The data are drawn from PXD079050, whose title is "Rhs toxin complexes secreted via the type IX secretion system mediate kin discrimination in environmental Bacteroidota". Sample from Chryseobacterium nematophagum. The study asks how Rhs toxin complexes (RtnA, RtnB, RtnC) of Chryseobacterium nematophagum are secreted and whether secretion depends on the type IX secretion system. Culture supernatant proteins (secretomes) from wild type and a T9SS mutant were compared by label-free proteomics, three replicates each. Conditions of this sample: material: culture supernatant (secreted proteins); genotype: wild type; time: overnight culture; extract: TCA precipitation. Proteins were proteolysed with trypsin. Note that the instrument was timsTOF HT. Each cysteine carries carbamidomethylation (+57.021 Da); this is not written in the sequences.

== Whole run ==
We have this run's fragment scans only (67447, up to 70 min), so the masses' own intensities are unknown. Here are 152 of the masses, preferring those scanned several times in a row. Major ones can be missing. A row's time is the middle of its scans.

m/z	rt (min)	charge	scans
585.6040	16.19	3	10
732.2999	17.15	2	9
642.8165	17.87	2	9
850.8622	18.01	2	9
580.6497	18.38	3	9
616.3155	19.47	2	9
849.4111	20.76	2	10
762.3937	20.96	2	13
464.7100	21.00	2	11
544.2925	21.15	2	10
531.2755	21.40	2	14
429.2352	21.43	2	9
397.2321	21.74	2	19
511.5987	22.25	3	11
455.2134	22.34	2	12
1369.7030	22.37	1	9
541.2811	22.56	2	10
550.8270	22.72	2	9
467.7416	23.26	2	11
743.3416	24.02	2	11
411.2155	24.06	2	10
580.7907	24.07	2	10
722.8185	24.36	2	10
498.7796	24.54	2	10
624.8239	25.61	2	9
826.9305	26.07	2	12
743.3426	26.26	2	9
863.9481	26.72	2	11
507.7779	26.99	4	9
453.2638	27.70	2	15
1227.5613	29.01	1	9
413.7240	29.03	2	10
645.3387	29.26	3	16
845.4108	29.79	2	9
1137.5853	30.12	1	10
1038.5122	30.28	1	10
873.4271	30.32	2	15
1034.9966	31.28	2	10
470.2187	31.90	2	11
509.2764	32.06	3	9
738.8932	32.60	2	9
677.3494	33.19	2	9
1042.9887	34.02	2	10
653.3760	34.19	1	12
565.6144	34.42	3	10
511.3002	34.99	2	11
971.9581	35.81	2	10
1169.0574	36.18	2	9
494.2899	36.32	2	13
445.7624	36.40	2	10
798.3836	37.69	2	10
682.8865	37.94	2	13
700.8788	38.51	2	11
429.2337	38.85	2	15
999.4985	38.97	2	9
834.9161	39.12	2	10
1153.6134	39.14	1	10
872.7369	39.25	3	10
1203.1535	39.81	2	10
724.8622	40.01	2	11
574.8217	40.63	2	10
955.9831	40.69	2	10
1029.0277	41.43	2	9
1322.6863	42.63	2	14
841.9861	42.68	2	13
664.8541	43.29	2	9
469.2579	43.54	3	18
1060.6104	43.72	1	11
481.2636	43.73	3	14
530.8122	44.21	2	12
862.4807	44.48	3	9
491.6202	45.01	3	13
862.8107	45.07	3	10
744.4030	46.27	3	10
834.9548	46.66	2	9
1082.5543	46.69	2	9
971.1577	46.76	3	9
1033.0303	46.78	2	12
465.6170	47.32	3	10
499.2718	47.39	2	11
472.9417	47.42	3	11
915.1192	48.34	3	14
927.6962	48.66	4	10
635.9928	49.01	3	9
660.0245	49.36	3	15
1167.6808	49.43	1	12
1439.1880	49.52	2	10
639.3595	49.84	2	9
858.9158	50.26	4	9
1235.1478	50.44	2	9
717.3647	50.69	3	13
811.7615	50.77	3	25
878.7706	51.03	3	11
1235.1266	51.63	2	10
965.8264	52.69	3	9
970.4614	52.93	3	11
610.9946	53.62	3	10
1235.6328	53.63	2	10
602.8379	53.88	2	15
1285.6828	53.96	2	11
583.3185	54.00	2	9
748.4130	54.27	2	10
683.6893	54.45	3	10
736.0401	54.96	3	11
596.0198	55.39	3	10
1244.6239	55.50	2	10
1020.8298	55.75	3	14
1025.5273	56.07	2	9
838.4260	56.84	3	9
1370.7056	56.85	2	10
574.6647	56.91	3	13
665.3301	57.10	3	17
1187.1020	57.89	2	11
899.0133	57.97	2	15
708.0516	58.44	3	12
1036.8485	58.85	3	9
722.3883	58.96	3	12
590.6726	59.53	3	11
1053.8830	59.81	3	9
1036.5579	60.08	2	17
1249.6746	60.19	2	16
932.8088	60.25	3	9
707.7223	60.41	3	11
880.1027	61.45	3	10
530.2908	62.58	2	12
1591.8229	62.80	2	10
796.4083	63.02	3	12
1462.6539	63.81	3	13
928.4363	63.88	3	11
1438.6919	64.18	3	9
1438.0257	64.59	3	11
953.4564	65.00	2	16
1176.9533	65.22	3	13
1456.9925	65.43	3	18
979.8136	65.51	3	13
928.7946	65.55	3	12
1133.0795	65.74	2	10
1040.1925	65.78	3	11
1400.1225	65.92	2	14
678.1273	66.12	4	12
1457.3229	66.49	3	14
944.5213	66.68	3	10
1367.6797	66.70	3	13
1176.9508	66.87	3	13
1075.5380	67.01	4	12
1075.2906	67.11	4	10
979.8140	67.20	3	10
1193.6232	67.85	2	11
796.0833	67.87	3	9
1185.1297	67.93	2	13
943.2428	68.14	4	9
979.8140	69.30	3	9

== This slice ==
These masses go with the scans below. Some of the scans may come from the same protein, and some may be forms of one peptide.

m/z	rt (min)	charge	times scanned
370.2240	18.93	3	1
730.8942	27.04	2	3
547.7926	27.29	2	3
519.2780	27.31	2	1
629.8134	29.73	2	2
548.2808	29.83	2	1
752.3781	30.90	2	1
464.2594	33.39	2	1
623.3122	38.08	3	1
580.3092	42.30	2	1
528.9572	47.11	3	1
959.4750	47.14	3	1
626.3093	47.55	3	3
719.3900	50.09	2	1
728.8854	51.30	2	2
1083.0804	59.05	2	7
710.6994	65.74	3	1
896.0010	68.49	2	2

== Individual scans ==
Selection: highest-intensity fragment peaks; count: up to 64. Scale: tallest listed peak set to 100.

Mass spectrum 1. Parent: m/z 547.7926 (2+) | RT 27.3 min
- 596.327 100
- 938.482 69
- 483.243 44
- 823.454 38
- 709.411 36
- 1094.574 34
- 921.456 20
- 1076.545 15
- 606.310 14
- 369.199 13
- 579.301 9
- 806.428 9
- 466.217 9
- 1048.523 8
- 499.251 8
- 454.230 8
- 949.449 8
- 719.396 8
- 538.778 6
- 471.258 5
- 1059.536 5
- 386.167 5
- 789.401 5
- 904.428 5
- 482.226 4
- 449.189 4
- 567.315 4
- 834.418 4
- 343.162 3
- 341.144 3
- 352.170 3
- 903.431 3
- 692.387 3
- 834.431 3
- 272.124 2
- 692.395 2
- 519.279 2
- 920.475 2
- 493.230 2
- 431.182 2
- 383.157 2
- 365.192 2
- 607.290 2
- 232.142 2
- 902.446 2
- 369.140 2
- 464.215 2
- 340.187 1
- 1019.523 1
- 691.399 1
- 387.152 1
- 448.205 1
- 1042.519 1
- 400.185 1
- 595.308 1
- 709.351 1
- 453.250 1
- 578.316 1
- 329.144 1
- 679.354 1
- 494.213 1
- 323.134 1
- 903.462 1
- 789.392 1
Sequence: GVDNLLNHGR
Assignment confidence: 0.99
Source protein: Porin family protein (D1631_16400, A0A3M7TJD5)
Matched peaks:
ion	m/z
y2	232.142
y3	369.199
y4	483.243
y5	596.327
y6	709.411
y7	823.454
y8	938.482
y9²⁺	519.279
b3	272.124
b4	386.167
b5	499.251
y3-NH3	352.170
y4-NH3	466.217
y5-NH3	579.301
y6-NH3	692.387
y7-NH3	806.428
y8-NH3	921.456
b4-NH3	369.140
b5-NH3	482.226
b6-NH3	595.308
b7-NH3	709.351
b9-H2O	902.446
b9-NH3	903.431
a5	471.258
prec	1094.574
int(VDN)	329.144
int(DNL)	343.162
int(LNH)	365.192

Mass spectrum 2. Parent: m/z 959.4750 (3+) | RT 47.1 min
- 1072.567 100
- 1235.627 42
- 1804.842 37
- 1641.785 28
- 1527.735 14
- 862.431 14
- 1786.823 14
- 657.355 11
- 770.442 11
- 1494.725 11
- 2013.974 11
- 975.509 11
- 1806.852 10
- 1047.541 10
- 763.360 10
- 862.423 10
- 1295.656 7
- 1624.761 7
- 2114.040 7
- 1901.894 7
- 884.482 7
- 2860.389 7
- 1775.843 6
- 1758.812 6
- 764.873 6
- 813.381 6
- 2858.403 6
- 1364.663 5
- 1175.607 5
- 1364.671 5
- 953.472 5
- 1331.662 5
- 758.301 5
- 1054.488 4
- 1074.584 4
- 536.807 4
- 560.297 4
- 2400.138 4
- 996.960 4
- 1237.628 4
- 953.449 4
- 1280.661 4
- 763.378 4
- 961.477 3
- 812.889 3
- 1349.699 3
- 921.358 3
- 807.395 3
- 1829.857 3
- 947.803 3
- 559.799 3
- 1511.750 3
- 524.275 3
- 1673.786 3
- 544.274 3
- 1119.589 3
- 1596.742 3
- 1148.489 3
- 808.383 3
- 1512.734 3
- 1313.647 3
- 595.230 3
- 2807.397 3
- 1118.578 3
Sequence: SDNKVILNYAGSSYEYPIVDSTIGDR
Assignment confidence: 0.99
Source protein: Citrate synthase (D1632_04080, A0A3M7LG39)
Matched peaks:
ion	m/z
y7	763.360
y8	862.423
y9	975.509
y10	1072.567
y11	1235.627
y12	1364.671
y13	1527.735
y16	1758.812
y17	1829.857
y18²⁺	996.960
y23²⁺	1280.661
b5	544.274
b6	657.355
b7	770.442
b8	884.482
b9	1047.541
b9²⁺	524.275
b10	1118.578
b10²⁺	559.799
b11	1175.607
b14	1512.734
b15	1641.785
b16	1804.842
b17	1901.894
b19	2114.040
y14-H2O	1596.742
b13-H2O	1331.662
b14-H2O	1494.725
b15-NH3	1624.761
b15-NH3²⁺	812.889
b16-H2O	1786.823
b22-NH3	2400.138
prec-H2O³⁺	953.472
b10²⁺+i	560.297
b10+i	1119.589

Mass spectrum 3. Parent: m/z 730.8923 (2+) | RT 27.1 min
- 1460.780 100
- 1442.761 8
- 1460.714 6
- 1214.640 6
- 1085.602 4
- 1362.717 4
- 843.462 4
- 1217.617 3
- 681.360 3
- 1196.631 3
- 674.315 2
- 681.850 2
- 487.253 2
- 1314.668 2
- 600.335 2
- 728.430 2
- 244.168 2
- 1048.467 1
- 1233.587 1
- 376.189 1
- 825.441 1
Sequence: none found

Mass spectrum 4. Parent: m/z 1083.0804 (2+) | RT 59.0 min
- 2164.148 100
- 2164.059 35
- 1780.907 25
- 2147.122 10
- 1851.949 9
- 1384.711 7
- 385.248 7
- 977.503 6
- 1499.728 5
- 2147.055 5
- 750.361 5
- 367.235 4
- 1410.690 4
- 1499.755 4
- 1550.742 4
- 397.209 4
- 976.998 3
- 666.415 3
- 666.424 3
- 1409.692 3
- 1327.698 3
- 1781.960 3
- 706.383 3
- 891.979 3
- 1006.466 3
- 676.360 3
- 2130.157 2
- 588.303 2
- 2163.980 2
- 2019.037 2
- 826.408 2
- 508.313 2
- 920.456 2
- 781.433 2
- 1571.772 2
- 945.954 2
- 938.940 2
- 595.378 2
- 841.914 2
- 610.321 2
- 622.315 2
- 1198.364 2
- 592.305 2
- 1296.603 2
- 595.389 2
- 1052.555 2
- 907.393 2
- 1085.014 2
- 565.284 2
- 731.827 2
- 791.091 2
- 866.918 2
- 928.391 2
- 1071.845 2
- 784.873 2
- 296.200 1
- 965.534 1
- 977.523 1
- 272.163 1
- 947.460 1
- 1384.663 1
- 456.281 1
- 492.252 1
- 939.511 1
Sequence: unassigned

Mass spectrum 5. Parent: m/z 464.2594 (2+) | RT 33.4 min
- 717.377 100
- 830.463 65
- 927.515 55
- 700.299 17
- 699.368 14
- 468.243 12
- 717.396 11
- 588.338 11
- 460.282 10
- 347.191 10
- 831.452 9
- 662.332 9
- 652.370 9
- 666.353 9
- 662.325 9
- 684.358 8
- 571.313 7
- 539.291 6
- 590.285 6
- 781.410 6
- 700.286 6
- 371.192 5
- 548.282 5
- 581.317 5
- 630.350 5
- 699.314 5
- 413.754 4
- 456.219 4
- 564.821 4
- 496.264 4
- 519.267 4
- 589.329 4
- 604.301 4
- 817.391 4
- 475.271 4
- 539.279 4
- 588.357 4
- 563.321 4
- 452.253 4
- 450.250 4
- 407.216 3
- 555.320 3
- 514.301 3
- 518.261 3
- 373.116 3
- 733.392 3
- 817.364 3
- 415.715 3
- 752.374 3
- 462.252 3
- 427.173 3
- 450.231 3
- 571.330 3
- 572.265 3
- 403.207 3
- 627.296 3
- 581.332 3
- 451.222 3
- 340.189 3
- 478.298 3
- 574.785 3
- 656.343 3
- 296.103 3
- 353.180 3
Sequence: PIEQIAEK
Assignment confidence: 0.99
Source protein: Citrate synthase (D1632_04080, A0A3M7LG39)
Matched peaks:
ion	m/z
y3	347.191
y4	460.282
y5	588.338
y6	717.377
y7	830.463
b3	340.189
b4	468.243
b5	581.332
b6	652.370
b7	781.410
y5-NH3	571.313
y6-H2O	699.368
y7-NH3²⁺	407.216
b4-H2O	450.231
b4-NH3	451.222
b5-H2O	563.321
prec	927.515
int(IEQ-H2O)	353.180
int(IEQ)	371.192

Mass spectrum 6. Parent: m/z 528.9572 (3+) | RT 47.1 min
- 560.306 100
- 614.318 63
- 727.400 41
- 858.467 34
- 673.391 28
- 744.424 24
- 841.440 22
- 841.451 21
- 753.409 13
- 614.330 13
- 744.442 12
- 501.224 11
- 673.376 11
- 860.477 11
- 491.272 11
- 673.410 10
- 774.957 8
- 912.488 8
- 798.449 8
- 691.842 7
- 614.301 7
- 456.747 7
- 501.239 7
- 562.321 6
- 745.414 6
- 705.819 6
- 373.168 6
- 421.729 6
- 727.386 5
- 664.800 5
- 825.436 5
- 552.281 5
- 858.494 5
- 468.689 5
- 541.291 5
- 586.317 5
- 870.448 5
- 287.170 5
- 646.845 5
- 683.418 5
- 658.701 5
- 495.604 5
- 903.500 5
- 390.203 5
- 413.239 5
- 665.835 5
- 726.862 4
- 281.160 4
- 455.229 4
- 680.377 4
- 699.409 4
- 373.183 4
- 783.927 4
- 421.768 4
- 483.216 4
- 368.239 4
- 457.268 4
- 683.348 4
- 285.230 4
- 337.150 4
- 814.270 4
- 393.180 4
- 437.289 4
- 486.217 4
Sequence: KAADDILNALGIQDK
Assignment confidence: 0.99
Source protein: Citrate synthase (D1632_04080, A0A3M7LG39)
Matched peaks:
ion	m/z
y3	390.203
y5	560.306
y6	673.391
y7	744.424
y8	858.467
b5	501.224
b6	614.318
b7	727.400
b8	841.440
b9	912.488
b9²⁺	456.747
y3-NH3	373.168
b5-H2O	483.216
a6	586.317
a7	699.409

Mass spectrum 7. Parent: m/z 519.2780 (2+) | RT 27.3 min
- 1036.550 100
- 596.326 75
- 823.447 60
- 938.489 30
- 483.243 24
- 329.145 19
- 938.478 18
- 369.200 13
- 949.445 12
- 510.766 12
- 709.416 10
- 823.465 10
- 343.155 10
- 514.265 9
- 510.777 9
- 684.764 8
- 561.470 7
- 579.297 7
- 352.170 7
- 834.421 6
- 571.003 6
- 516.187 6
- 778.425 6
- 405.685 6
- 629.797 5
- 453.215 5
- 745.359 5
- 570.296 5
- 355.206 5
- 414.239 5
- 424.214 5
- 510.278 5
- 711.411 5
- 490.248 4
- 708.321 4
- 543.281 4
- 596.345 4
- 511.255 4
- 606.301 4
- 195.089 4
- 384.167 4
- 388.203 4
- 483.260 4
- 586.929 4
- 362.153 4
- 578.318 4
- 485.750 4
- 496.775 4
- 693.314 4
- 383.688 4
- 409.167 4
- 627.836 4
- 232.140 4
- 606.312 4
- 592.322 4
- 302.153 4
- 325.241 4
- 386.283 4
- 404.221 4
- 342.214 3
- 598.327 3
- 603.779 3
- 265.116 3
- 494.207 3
Compared with scan 1, this peptide measures about 57.03 Da lighter. Shared peaks include scan 1's y2, y3, y4, y5, y6, y7 and y8. Moved by the same mass: scan 1's b4 to 329.145 (b3 here).
Sequence: VDNLLNHGR
Assignment confidence: 0.99
Source protein: Porin family protein (D1631_16400, A0A3M7TJD5)
Matched peaks:
ion	m/z
y2	232.140
y3	369.200
y4	483.243
y5	596.326
y6	709.416
y6²⁺	355.206
y7	823.447
y8	938.478
b3	329.145
y3-NH3	352.170
y5-NH3	579.297
b4-H2O	424.214
prec-H2O²⁺	510.278
prec-NH3²⁺	510.766

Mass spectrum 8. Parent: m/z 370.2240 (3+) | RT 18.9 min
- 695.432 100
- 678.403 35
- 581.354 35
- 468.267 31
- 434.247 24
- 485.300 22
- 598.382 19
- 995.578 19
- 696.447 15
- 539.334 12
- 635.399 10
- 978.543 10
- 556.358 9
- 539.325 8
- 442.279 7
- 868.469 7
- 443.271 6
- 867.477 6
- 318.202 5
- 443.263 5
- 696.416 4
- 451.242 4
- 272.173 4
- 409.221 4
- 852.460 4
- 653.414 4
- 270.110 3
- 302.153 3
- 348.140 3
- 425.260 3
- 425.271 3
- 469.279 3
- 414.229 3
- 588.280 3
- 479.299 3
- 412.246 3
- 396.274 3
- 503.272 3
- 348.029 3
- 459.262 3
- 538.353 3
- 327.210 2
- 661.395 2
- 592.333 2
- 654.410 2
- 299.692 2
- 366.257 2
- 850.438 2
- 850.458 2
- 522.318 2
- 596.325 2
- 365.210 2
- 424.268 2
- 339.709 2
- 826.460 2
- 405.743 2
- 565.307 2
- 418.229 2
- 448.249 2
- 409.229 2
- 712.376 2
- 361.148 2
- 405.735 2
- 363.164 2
Sequence: LKGDPIGRPR
Assignment confidence: 0.99
Source protein: Citrate synthase (D1632_04080, A0A3M7LG39)
Matched peaks:
ion	m/z
y2	272.173
y4	485.300
y5	598.382
y5²⁺	299.692
y6	695.432
y7²⁺	405.735
y8	867.477
y8²⁺	434.247
y9	995.578
b4	414.229
y4-NH3	468.267
y5-NH3	581.354
y6-NH3	678.403
y6-NH3²⁺	339.709
y8-NH3	850.458
y9-NH3	978.543
b9-NH3²⁺	459.262
int(GDP)	270.110
int(PIGR)	424.268

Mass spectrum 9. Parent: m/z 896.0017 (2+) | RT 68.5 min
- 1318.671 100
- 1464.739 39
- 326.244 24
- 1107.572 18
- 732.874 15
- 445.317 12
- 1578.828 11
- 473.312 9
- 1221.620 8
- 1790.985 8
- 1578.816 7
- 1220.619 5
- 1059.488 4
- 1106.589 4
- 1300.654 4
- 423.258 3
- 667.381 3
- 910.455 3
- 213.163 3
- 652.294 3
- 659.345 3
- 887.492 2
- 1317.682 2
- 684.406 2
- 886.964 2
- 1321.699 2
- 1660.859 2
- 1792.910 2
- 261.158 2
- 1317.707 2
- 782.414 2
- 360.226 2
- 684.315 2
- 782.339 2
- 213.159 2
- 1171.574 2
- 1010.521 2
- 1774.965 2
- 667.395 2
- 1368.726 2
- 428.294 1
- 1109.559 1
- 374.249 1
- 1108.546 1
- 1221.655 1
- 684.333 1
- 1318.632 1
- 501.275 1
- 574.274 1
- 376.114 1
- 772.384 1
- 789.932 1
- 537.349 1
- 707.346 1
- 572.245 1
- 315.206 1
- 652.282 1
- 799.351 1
Sequence: no confident match

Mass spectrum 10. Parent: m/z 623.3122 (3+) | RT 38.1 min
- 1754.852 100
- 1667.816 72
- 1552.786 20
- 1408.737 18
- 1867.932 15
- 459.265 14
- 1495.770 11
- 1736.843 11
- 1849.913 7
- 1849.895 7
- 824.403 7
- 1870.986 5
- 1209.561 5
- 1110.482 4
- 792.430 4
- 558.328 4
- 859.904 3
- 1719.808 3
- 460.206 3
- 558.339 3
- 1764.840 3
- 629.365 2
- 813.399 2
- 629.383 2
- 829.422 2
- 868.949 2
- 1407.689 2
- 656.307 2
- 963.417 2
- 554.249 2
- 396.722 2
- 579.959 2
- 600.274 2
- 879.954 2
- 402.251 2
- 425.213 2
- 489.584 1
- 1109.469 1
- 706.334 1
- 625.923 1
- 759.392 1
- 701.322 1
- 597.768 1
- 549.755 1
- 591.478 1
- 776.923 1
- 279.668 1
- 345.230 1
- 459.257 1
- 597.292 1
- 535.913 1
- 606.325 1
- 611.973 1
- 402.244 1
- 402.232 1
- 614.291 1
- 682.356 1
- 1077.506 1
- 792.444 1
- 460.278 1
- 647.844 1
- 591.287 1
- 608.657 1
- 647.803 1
Sequence: ISN[+0.9840]GSPTRFDYAVGGLGR
Assignment confidence: 0.90
Source protein: Porin family protein (D1631_16400, A0A3M7TJD5)
Matched peaks:
ion	m/z
y3	345.230
y4	402.244
y5	459.265
y6	558.339
y6²⁺	279.668
y7	629.365
y8	792.430
y8²⁺	396.722
y13	1408.737
y14	1495.770
y15	1552.786
y16	1667.816
y17	1754.852
b5	460.206
y17-H2O	1736.843
prec	1867.932

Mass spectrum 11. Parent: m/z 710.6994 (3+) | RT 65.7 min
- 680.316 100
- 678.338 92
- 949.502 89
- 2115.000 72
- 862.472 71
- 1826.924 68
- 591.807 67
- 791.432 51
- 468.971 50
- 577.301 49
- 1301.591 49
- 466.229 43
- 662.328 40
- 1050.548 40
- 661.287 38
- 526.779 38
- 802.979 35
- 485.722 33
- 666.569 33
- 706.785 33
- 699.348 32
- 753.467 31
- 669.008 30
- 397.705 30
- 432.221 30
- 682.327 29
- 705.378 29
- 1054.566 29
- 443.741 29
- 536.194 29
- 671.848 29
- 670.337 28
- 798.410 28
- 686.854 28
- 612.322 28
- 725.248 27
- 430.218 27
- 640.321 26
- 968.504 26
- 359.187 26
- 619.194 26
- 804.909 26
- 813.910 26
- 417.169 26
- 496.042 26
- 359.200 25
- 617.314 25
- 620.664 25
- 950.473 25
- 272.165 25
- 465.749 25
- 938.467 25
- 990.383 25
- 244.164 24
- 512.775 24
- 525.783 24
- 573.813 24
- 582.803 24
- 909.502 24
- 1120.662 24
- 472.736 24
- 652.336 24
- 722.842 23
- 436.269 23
Sequence: SAHPMGVLSSLTSALTAFN[+0.9840]PK
Assignment confidence: 0.90
Source protein: Citrate synthase (D1632_04080, A0A3M7LG39)
Matched peaks:
ion	m/z
y2	244.164
y3	359.187
y5	577.301
y6	678.338
y7	791.432
y8	862.472
y9	949.502
y10	1050.548
y10²⁺	525.783
y18³⁺	612.322
b7	680.316
b14²⁺	670.337
y11-NH3²⁺	573.813
y12-NH3²⁺	617.314

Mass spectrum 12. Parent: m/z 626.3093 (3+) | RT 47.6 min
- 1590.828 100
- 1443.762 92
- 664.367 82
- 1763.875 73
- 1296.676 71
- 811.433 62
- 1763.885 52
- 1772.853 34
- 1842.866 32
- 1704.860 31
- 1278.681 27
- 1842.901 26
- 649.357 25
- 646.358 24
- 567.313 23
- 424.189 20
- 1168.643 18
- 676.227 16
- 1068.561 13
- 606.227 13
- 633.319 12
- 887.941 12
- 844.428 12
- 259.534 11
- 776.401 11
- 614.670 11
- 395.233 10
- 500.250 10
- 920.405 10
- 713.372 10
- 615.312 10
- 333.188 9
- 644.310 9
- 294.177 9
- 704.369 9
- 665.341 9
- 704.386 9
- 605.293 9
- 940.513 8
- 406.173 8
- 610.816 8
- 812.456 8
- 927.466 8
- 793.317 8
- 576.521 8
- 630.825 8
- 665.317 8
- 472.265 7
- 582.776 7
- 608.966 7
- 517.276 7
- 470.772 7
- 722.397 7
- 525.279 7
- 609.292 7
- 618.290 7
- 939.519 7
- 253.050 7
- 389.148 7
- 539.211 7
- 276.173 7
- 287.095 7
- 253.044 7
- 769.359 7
Sequence: NGDFFEVEKFPTATFK
Assignment confidence: 0.99
Source protein: YceI family protein (D1632_13960, A0A3M7L7F7)
Matched peaks:
ion	m/z
y2	294.177
y3	395.233
y5	567.313
y6	664.367
y7	811.433
y8	939.519
y9	1068.561
y11	1296.676
y12	1443.762
y13	1590.828
b3	287.095
y6-H2O	646.358
y11-H2O	1278.681
y12-H2O²⁺	713.372
y14-H2O²⁺	844.428
int(FFE-H2O)	406.173
int(FFE)	424.189
int(DFFE)	539.211

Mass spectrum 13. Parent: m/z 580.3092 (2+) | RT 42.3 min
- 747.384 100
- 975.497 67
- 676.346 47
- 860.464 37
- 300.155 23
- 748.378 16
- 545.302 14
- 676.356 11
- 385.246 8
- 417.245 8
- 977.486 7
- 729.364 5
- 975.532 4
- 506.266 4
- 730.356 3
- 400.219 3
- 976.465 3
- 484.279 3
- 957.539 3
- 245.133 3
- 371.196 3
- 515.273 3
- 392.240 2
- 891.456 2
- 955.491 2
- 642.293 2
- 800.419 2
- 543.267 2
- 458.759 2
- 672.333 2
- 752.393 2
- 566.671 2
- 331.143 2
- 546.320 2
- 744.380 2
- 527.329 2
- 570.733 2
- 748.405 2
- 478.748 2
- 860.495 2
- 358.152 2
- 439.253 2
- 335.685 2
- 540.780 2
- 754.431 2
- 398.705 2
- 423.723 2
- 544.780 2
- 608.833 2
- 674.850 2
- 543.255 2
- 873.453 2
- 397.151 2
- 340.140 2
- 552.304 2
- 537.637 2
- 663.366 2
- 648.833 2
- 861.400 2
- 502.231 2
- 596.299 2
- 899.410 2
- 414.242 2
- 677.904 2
Sequence: ALDIAMQLER
Assignment confidence: 0.99
Source protein: Citrate synthase (D1632_04080, A0A3M7LG39)
Matched peaks:
ion	m/z
y3	417.245
y4	545.302
y5	676.346
y6	747.384
y7	860.464
y8	975.497
b3	300.155
b5	484.279
y3-NH3	400.219
y6-H2O	729.364
y6-NH3	730.356
int(AMQ)	331.143
int(MQLE)	502.231

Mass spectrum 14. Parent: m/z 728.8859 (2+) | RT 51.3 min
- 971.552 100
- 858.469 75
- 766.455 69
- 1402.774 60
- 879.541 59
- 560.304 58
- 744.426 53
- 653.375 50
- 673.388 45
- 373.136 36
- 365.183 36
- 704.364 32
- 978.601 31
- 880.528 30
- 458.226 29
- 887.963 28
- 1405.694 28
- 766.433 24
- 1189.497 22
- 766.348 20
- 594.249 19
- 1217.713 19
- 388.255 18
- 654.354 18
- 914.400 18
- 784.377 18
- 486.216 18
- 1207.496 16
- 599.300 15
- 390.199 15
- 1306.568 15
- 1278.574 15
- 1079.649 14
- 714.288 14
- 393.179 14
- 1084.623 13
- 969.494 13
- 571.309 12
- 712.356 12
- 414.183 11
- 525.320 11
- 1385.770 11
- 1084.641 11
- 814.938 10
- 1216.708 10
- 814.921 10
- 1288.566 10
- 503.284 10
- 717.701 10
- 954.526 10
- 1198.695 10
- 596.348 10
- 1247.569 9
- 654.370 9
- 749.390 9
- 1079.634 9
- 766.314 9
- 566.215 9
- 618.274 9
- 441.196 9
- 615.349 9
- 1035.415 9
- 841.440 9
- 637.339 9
Compared with scan 6, the neutral mass is about 128.09 Da lighter. The peaks in common include that scan's y3, y5, y6, y7 and y8. Shifted by that mass: that scan's b5 to 373.136 (b4 here), b6 to 486.216 (b5 here), b7 to 599.300 (b6 here), b9 to 784.377 (b8 here).
Sequence: AADDILNALGIQDK
Assignment confidence: 0.99
Source protein: Citrate synthase (D1632_04080, A0A3M7LG39)
Matched peaks:
ion	m/z
y3	390.199
y4	503.284
y5	560.304
y6	673.388
y7	744.426
y8	858.469
y9	971.552
y10	1084.641
b4	373.136
b5	486.216
b6	599.300
b8	784.377
y8-NH3	841.440
y9-NH3	954.526
a5	458.226
a6	571.309

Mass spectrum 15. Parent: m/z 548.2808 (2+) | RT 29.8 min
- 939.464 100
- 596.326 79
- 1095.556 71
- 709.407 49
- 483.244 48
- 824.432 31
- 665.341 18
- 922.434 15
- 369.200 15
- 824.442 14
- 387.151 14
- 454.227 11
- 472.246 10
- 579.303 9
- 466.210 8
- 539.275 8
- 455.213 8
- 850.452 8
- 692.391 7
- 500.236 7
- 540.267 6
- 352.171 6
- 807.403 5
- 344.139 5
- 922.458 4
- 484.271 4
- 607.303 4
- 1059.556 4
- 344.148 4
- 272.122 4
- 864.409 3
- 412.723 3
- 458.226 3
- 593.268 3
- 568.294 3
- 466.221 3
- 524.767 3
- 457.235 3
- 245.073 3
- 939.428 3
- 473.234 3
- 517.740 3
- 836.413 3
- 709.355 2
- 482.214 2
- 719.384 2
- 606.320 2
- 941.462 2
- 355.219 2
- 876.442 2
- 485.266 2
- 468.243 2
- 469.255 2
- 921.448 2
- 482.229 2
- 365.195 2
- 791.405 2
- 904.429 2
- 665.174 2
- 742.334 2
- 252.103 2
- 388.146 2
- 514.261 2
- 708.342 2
Against scan 1, the neutral mass is about 0.98 Da heavier. Shared peaks include scan 1's b3, y3, y4, y5 and y6. Shifted by that mass: that scan's b4 to 387.151, b5 to 500.236, y7 to 824.442, y8 to 939.464.
Sequence: GVDN[+0.9840]LLNHGR
Assignment confidence: 0.99
Source protein: Porin family protein (D1631_16400, A0A3M7TJD5)
Matched peaks:
ion	m/z
y3	369.200
y4	483.244
y5	596.326
y6	709.407
y7	824.442
y7²⁺	412.723
y8	939.464
b3	272.122
b4	387.151
b5	500.236
b8	864.409
b9	921.448
y3-NH3	352.171
y4-NH3	466.221
y5-NH3	579.303
y6-NH3	692.391
y7-NH3	807.403
y8-NH3	922.434
b5-H2O	482.229
b7-H2O	709.355
b9-NH3	904.429
prec-H2O²⁺	539.275
prec	1095.556
int(DN[+0.9840]L)	344.148
int(LNH)	365.195

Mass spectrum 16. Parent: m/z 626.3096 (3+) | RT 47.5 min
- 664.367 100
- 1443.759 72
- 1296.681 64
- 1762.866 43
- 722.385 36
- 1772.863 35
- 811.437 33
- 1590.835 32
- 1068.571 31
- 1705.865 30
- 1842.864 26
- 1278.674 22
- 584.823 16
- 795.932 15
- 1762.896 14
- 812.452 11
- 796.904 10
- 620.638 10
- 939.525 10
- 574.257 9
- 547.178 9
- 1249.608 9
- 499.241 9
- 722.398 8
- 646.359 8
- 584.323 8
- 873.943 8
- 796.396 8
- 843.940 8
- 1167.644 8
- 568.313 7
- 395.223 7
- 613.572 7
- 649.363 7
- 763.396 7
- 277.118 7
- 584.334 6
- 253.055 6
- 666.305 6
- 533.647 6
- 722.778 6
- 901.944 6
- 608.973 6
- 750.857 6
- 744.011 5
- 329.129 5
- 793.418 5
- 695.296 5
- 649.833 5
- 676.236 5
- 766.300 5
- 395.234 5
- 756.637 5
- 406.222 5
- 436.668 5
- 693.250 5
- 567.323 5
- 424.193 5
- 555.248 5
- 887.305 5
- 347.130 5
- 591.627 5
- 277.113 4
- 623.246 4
The same precursor as scan 12 and at about the same time. Recurring here: that scan's y5, y6, y7, y8, y9, y11, y12 and y13.
Sequence: NGDFFEVEKFPTATFK
Assignment confidence: 0.99
Source protein: YceI family protein (D1632_13960, A0A3M7L7F7)
Matched peaks:
ion	m/z
y3	395.234
y5	567.323
y6	664.367
y7	811.437
y7²⁺	406.222
y8	939.525
y9	1068.571
y10	1167.644
y10²⁺	584.323
y11	1296.681
y12	1443.759
y12²⁺	722.385
y13	1590.835
y14	1705.865
y15	1762.866
y6-H2O	646.359
y7-H2O	793.418
y11-H2O	1278.674
b6-NH3	693.250
prec-NH3³⁺	620.638
int(FE)	277.118

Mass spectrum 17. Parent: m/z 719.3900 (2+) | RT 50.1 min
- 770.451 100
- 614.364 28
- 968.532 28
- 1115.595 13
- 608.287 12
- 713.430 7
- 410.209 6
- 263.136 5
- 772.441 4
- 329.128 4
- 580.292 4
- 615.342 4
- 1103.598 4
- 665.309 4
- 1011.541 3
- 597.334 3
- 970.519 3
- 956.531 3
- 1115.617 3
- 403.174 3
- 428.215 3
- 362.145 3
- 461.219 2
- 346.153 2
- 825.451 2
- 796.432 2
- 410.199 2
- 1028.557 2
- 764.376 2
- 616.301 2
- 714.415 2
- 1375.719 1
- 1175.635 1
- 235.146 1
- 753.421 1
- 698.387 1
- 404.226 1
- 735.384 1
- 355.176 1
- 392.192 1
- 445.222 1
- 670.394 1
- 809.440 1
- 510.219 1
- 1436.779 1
Sequence: DQTGLITLDLGYK selected as M+1
Assignment confidence: 0.50
Source protein: Citrate synthase (D1632_04080, A0A3M7LG39), if the peptide is right
Matched peaks:
ion	m/z
y7	809.440
y11²⁺	597.334
b8-NH3	825.451

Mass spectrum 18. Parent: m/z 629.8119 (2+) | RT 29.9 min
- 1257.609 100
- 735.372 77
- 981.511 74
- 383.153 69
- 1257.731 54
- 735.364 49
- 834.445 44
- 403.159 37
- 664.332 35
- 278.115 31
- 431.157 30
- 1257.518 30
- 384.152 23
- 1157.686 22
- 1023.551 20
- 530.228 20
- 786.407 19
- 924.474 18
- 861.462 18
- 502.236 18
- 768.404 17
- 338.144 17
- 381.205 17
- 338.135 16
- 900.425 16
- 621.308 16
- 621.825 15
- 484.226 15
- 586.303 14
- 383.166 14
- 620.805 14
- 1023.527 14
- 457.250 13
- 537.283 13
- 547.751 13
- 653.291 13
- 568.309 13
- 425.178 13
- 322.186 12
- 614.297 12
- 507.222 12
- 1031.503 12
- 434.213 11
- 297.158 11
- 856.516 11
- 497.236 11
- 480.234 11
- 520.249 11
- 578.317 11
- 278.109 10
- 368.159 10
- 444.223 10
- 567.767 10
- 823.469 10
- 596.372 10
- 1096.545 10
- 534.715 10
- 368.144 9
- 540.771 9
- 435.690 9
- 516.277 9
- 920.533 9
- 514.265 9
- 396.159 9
Sequence: YNFVAEEMKK
Assignment confidence: 0.90
Source protein: Citrate synthase (D1632_04080, A0A3M7LG39)
Matched peaks:
ion	m/z
y5	664.332
y6	735.372
y7	834.445
y8	981.511
b2	278.115
b3	425.178
b4-NH3	507.222
b9-H2O²⁺	547.751
prec-H2O²⁺	620.805
prec-NH3²⁺	621.308

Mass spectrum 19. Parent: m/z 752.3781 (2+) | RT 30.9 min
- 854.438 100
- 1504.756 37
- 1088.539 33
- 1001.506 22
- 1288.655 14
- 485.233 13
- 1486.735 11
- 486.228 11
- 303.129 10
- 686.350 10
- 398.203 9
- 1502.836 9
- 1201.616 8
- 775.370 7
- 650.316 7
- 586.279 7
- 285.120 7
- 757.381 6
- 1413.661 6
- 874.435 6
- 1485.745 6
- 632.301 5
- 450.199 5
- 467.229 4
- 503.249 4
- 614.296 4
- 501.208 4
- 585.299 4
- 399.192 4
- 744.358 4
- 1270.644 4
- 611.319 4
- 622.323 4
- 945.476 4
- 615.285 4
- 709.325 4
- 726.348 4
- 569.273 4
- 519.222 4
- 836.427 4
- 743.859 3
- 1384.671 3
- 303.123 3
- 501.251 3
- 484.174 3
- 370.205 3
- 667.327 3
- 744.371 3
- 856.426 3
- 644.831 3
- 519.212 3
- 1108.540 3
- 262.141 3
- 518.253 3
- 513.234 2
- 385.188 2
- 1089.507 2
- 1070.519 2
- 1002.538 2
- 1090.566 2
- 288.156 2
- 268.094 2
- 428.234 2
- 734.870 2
Sequence: TNSISFPATVSHDK
Assignment confidence: 0.99
Source protein: YceI family protein (D1632_13960, A0A3M7L7F7)
Matched peaks:
ion	m/z
y2	262.141
y3	399.192
y4	486.228
y5	585.299
y6	686.350
y7	757.381
y8	854.438
y9	1001.506
y9²⁺	501.251
y10	1088.539
y11	1201.616
y12	1288.655
y12²⁺	644.831
b3	303.129
b5	503.249
b6	650.316
y8-H2O	836.427
y10-H2O	1070.519
y12-H2O	1270.644
y13-H2O	1384.671
b3-H2O	285.120
b4-H2O	398.203
b5-H2O	485.233
b6-H2O	632.301
a6	622.323
prec-NH3²⁺	743.859
int(SIS)	288.156
prec-NH3²⁺+i	744.358

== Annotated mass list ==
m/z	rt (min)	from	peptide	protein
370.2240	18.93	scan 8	LKGDPIGRPR	Citrate synthase (A0A3M7LG39)
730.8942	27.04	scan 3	unknown	-
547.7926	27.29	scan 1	GVDNLLNHGR	Porin family protein (A0A3M7TJD5)
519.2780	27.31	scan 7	VDNLLNHGR	Porin family protein (A0A3M7TJD5)
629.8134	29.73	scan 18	YNFVAEEMKK	Citrate synthase (A0A3M7LG39)
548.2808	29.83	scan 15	GVDN[+0.9840]LLNHGR	Porin family protein (A0A3M7TJD5)
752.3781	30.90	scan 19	TNSISFPATVSHDK	YceI family protein (A0A3M7L7F7)
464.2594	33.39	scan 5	PIEQIAEK	Citrate synthase (A0A3M7LG39)
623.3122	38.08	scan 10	ISN[+0.9840]GSPTRFDYAVGGLGR	Porin family protein (A0A3M7TJD5)
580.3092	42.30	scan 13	ALDIAMQLER	Citrate synthase (A0A3M7LG39)
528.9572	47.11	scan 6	KAADDILNALGIQDK	Citrate synthase (A0A3M7LG39)
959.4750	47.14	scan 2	SDNKVILNYAGSSYEYPIVDSTIGDR	Citrate synthase (A0A3M7LG39)
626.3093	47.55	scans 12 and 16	NGDFFEVEKFPTATFK	YceI family protein (A0A3M7L7F7)
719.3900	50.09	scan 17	DQTGLITLDLGYK selected as M+1 (uncertain)	Citrate synthase (A0A3M7LG39), if the peptide is right
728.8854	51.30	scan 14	AADDILNALGIQDK	Citrate synthase (A0A3M7LG39)
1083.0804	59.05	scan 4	unknown	-
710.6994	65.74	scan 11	SAHPMGVLSSLTSALTAFN[+0.9840]PK	Citrate synthase (A0A3M7LG39)
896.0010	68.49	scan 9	unknown	-

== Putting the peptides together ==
- Scans 1, 7, 10 and 15: 3 peptides of Porin family protein (D1631_16400, A0A3M7TJD5). These scans cover residues 76-93 and 102-111 of its 196 residues.
- Scans 2, 5, 6, 8, 11, 13, 14 and 18: 8 peptides of Citrate synthase (D1632_04080, A0A3M7LG39). These scans cover residues 2-27, 73-80, 111-120, 128-148, 322-346 and 402-411 of its 428 residues. Scan 17 may belong here too.
- Scans 12, 16 and 19: 2 peptides of YceI family protein (D1632_13960, A0A3M7L7F7). These scans cover residues 91-106 and 132-145 of its 188 residues.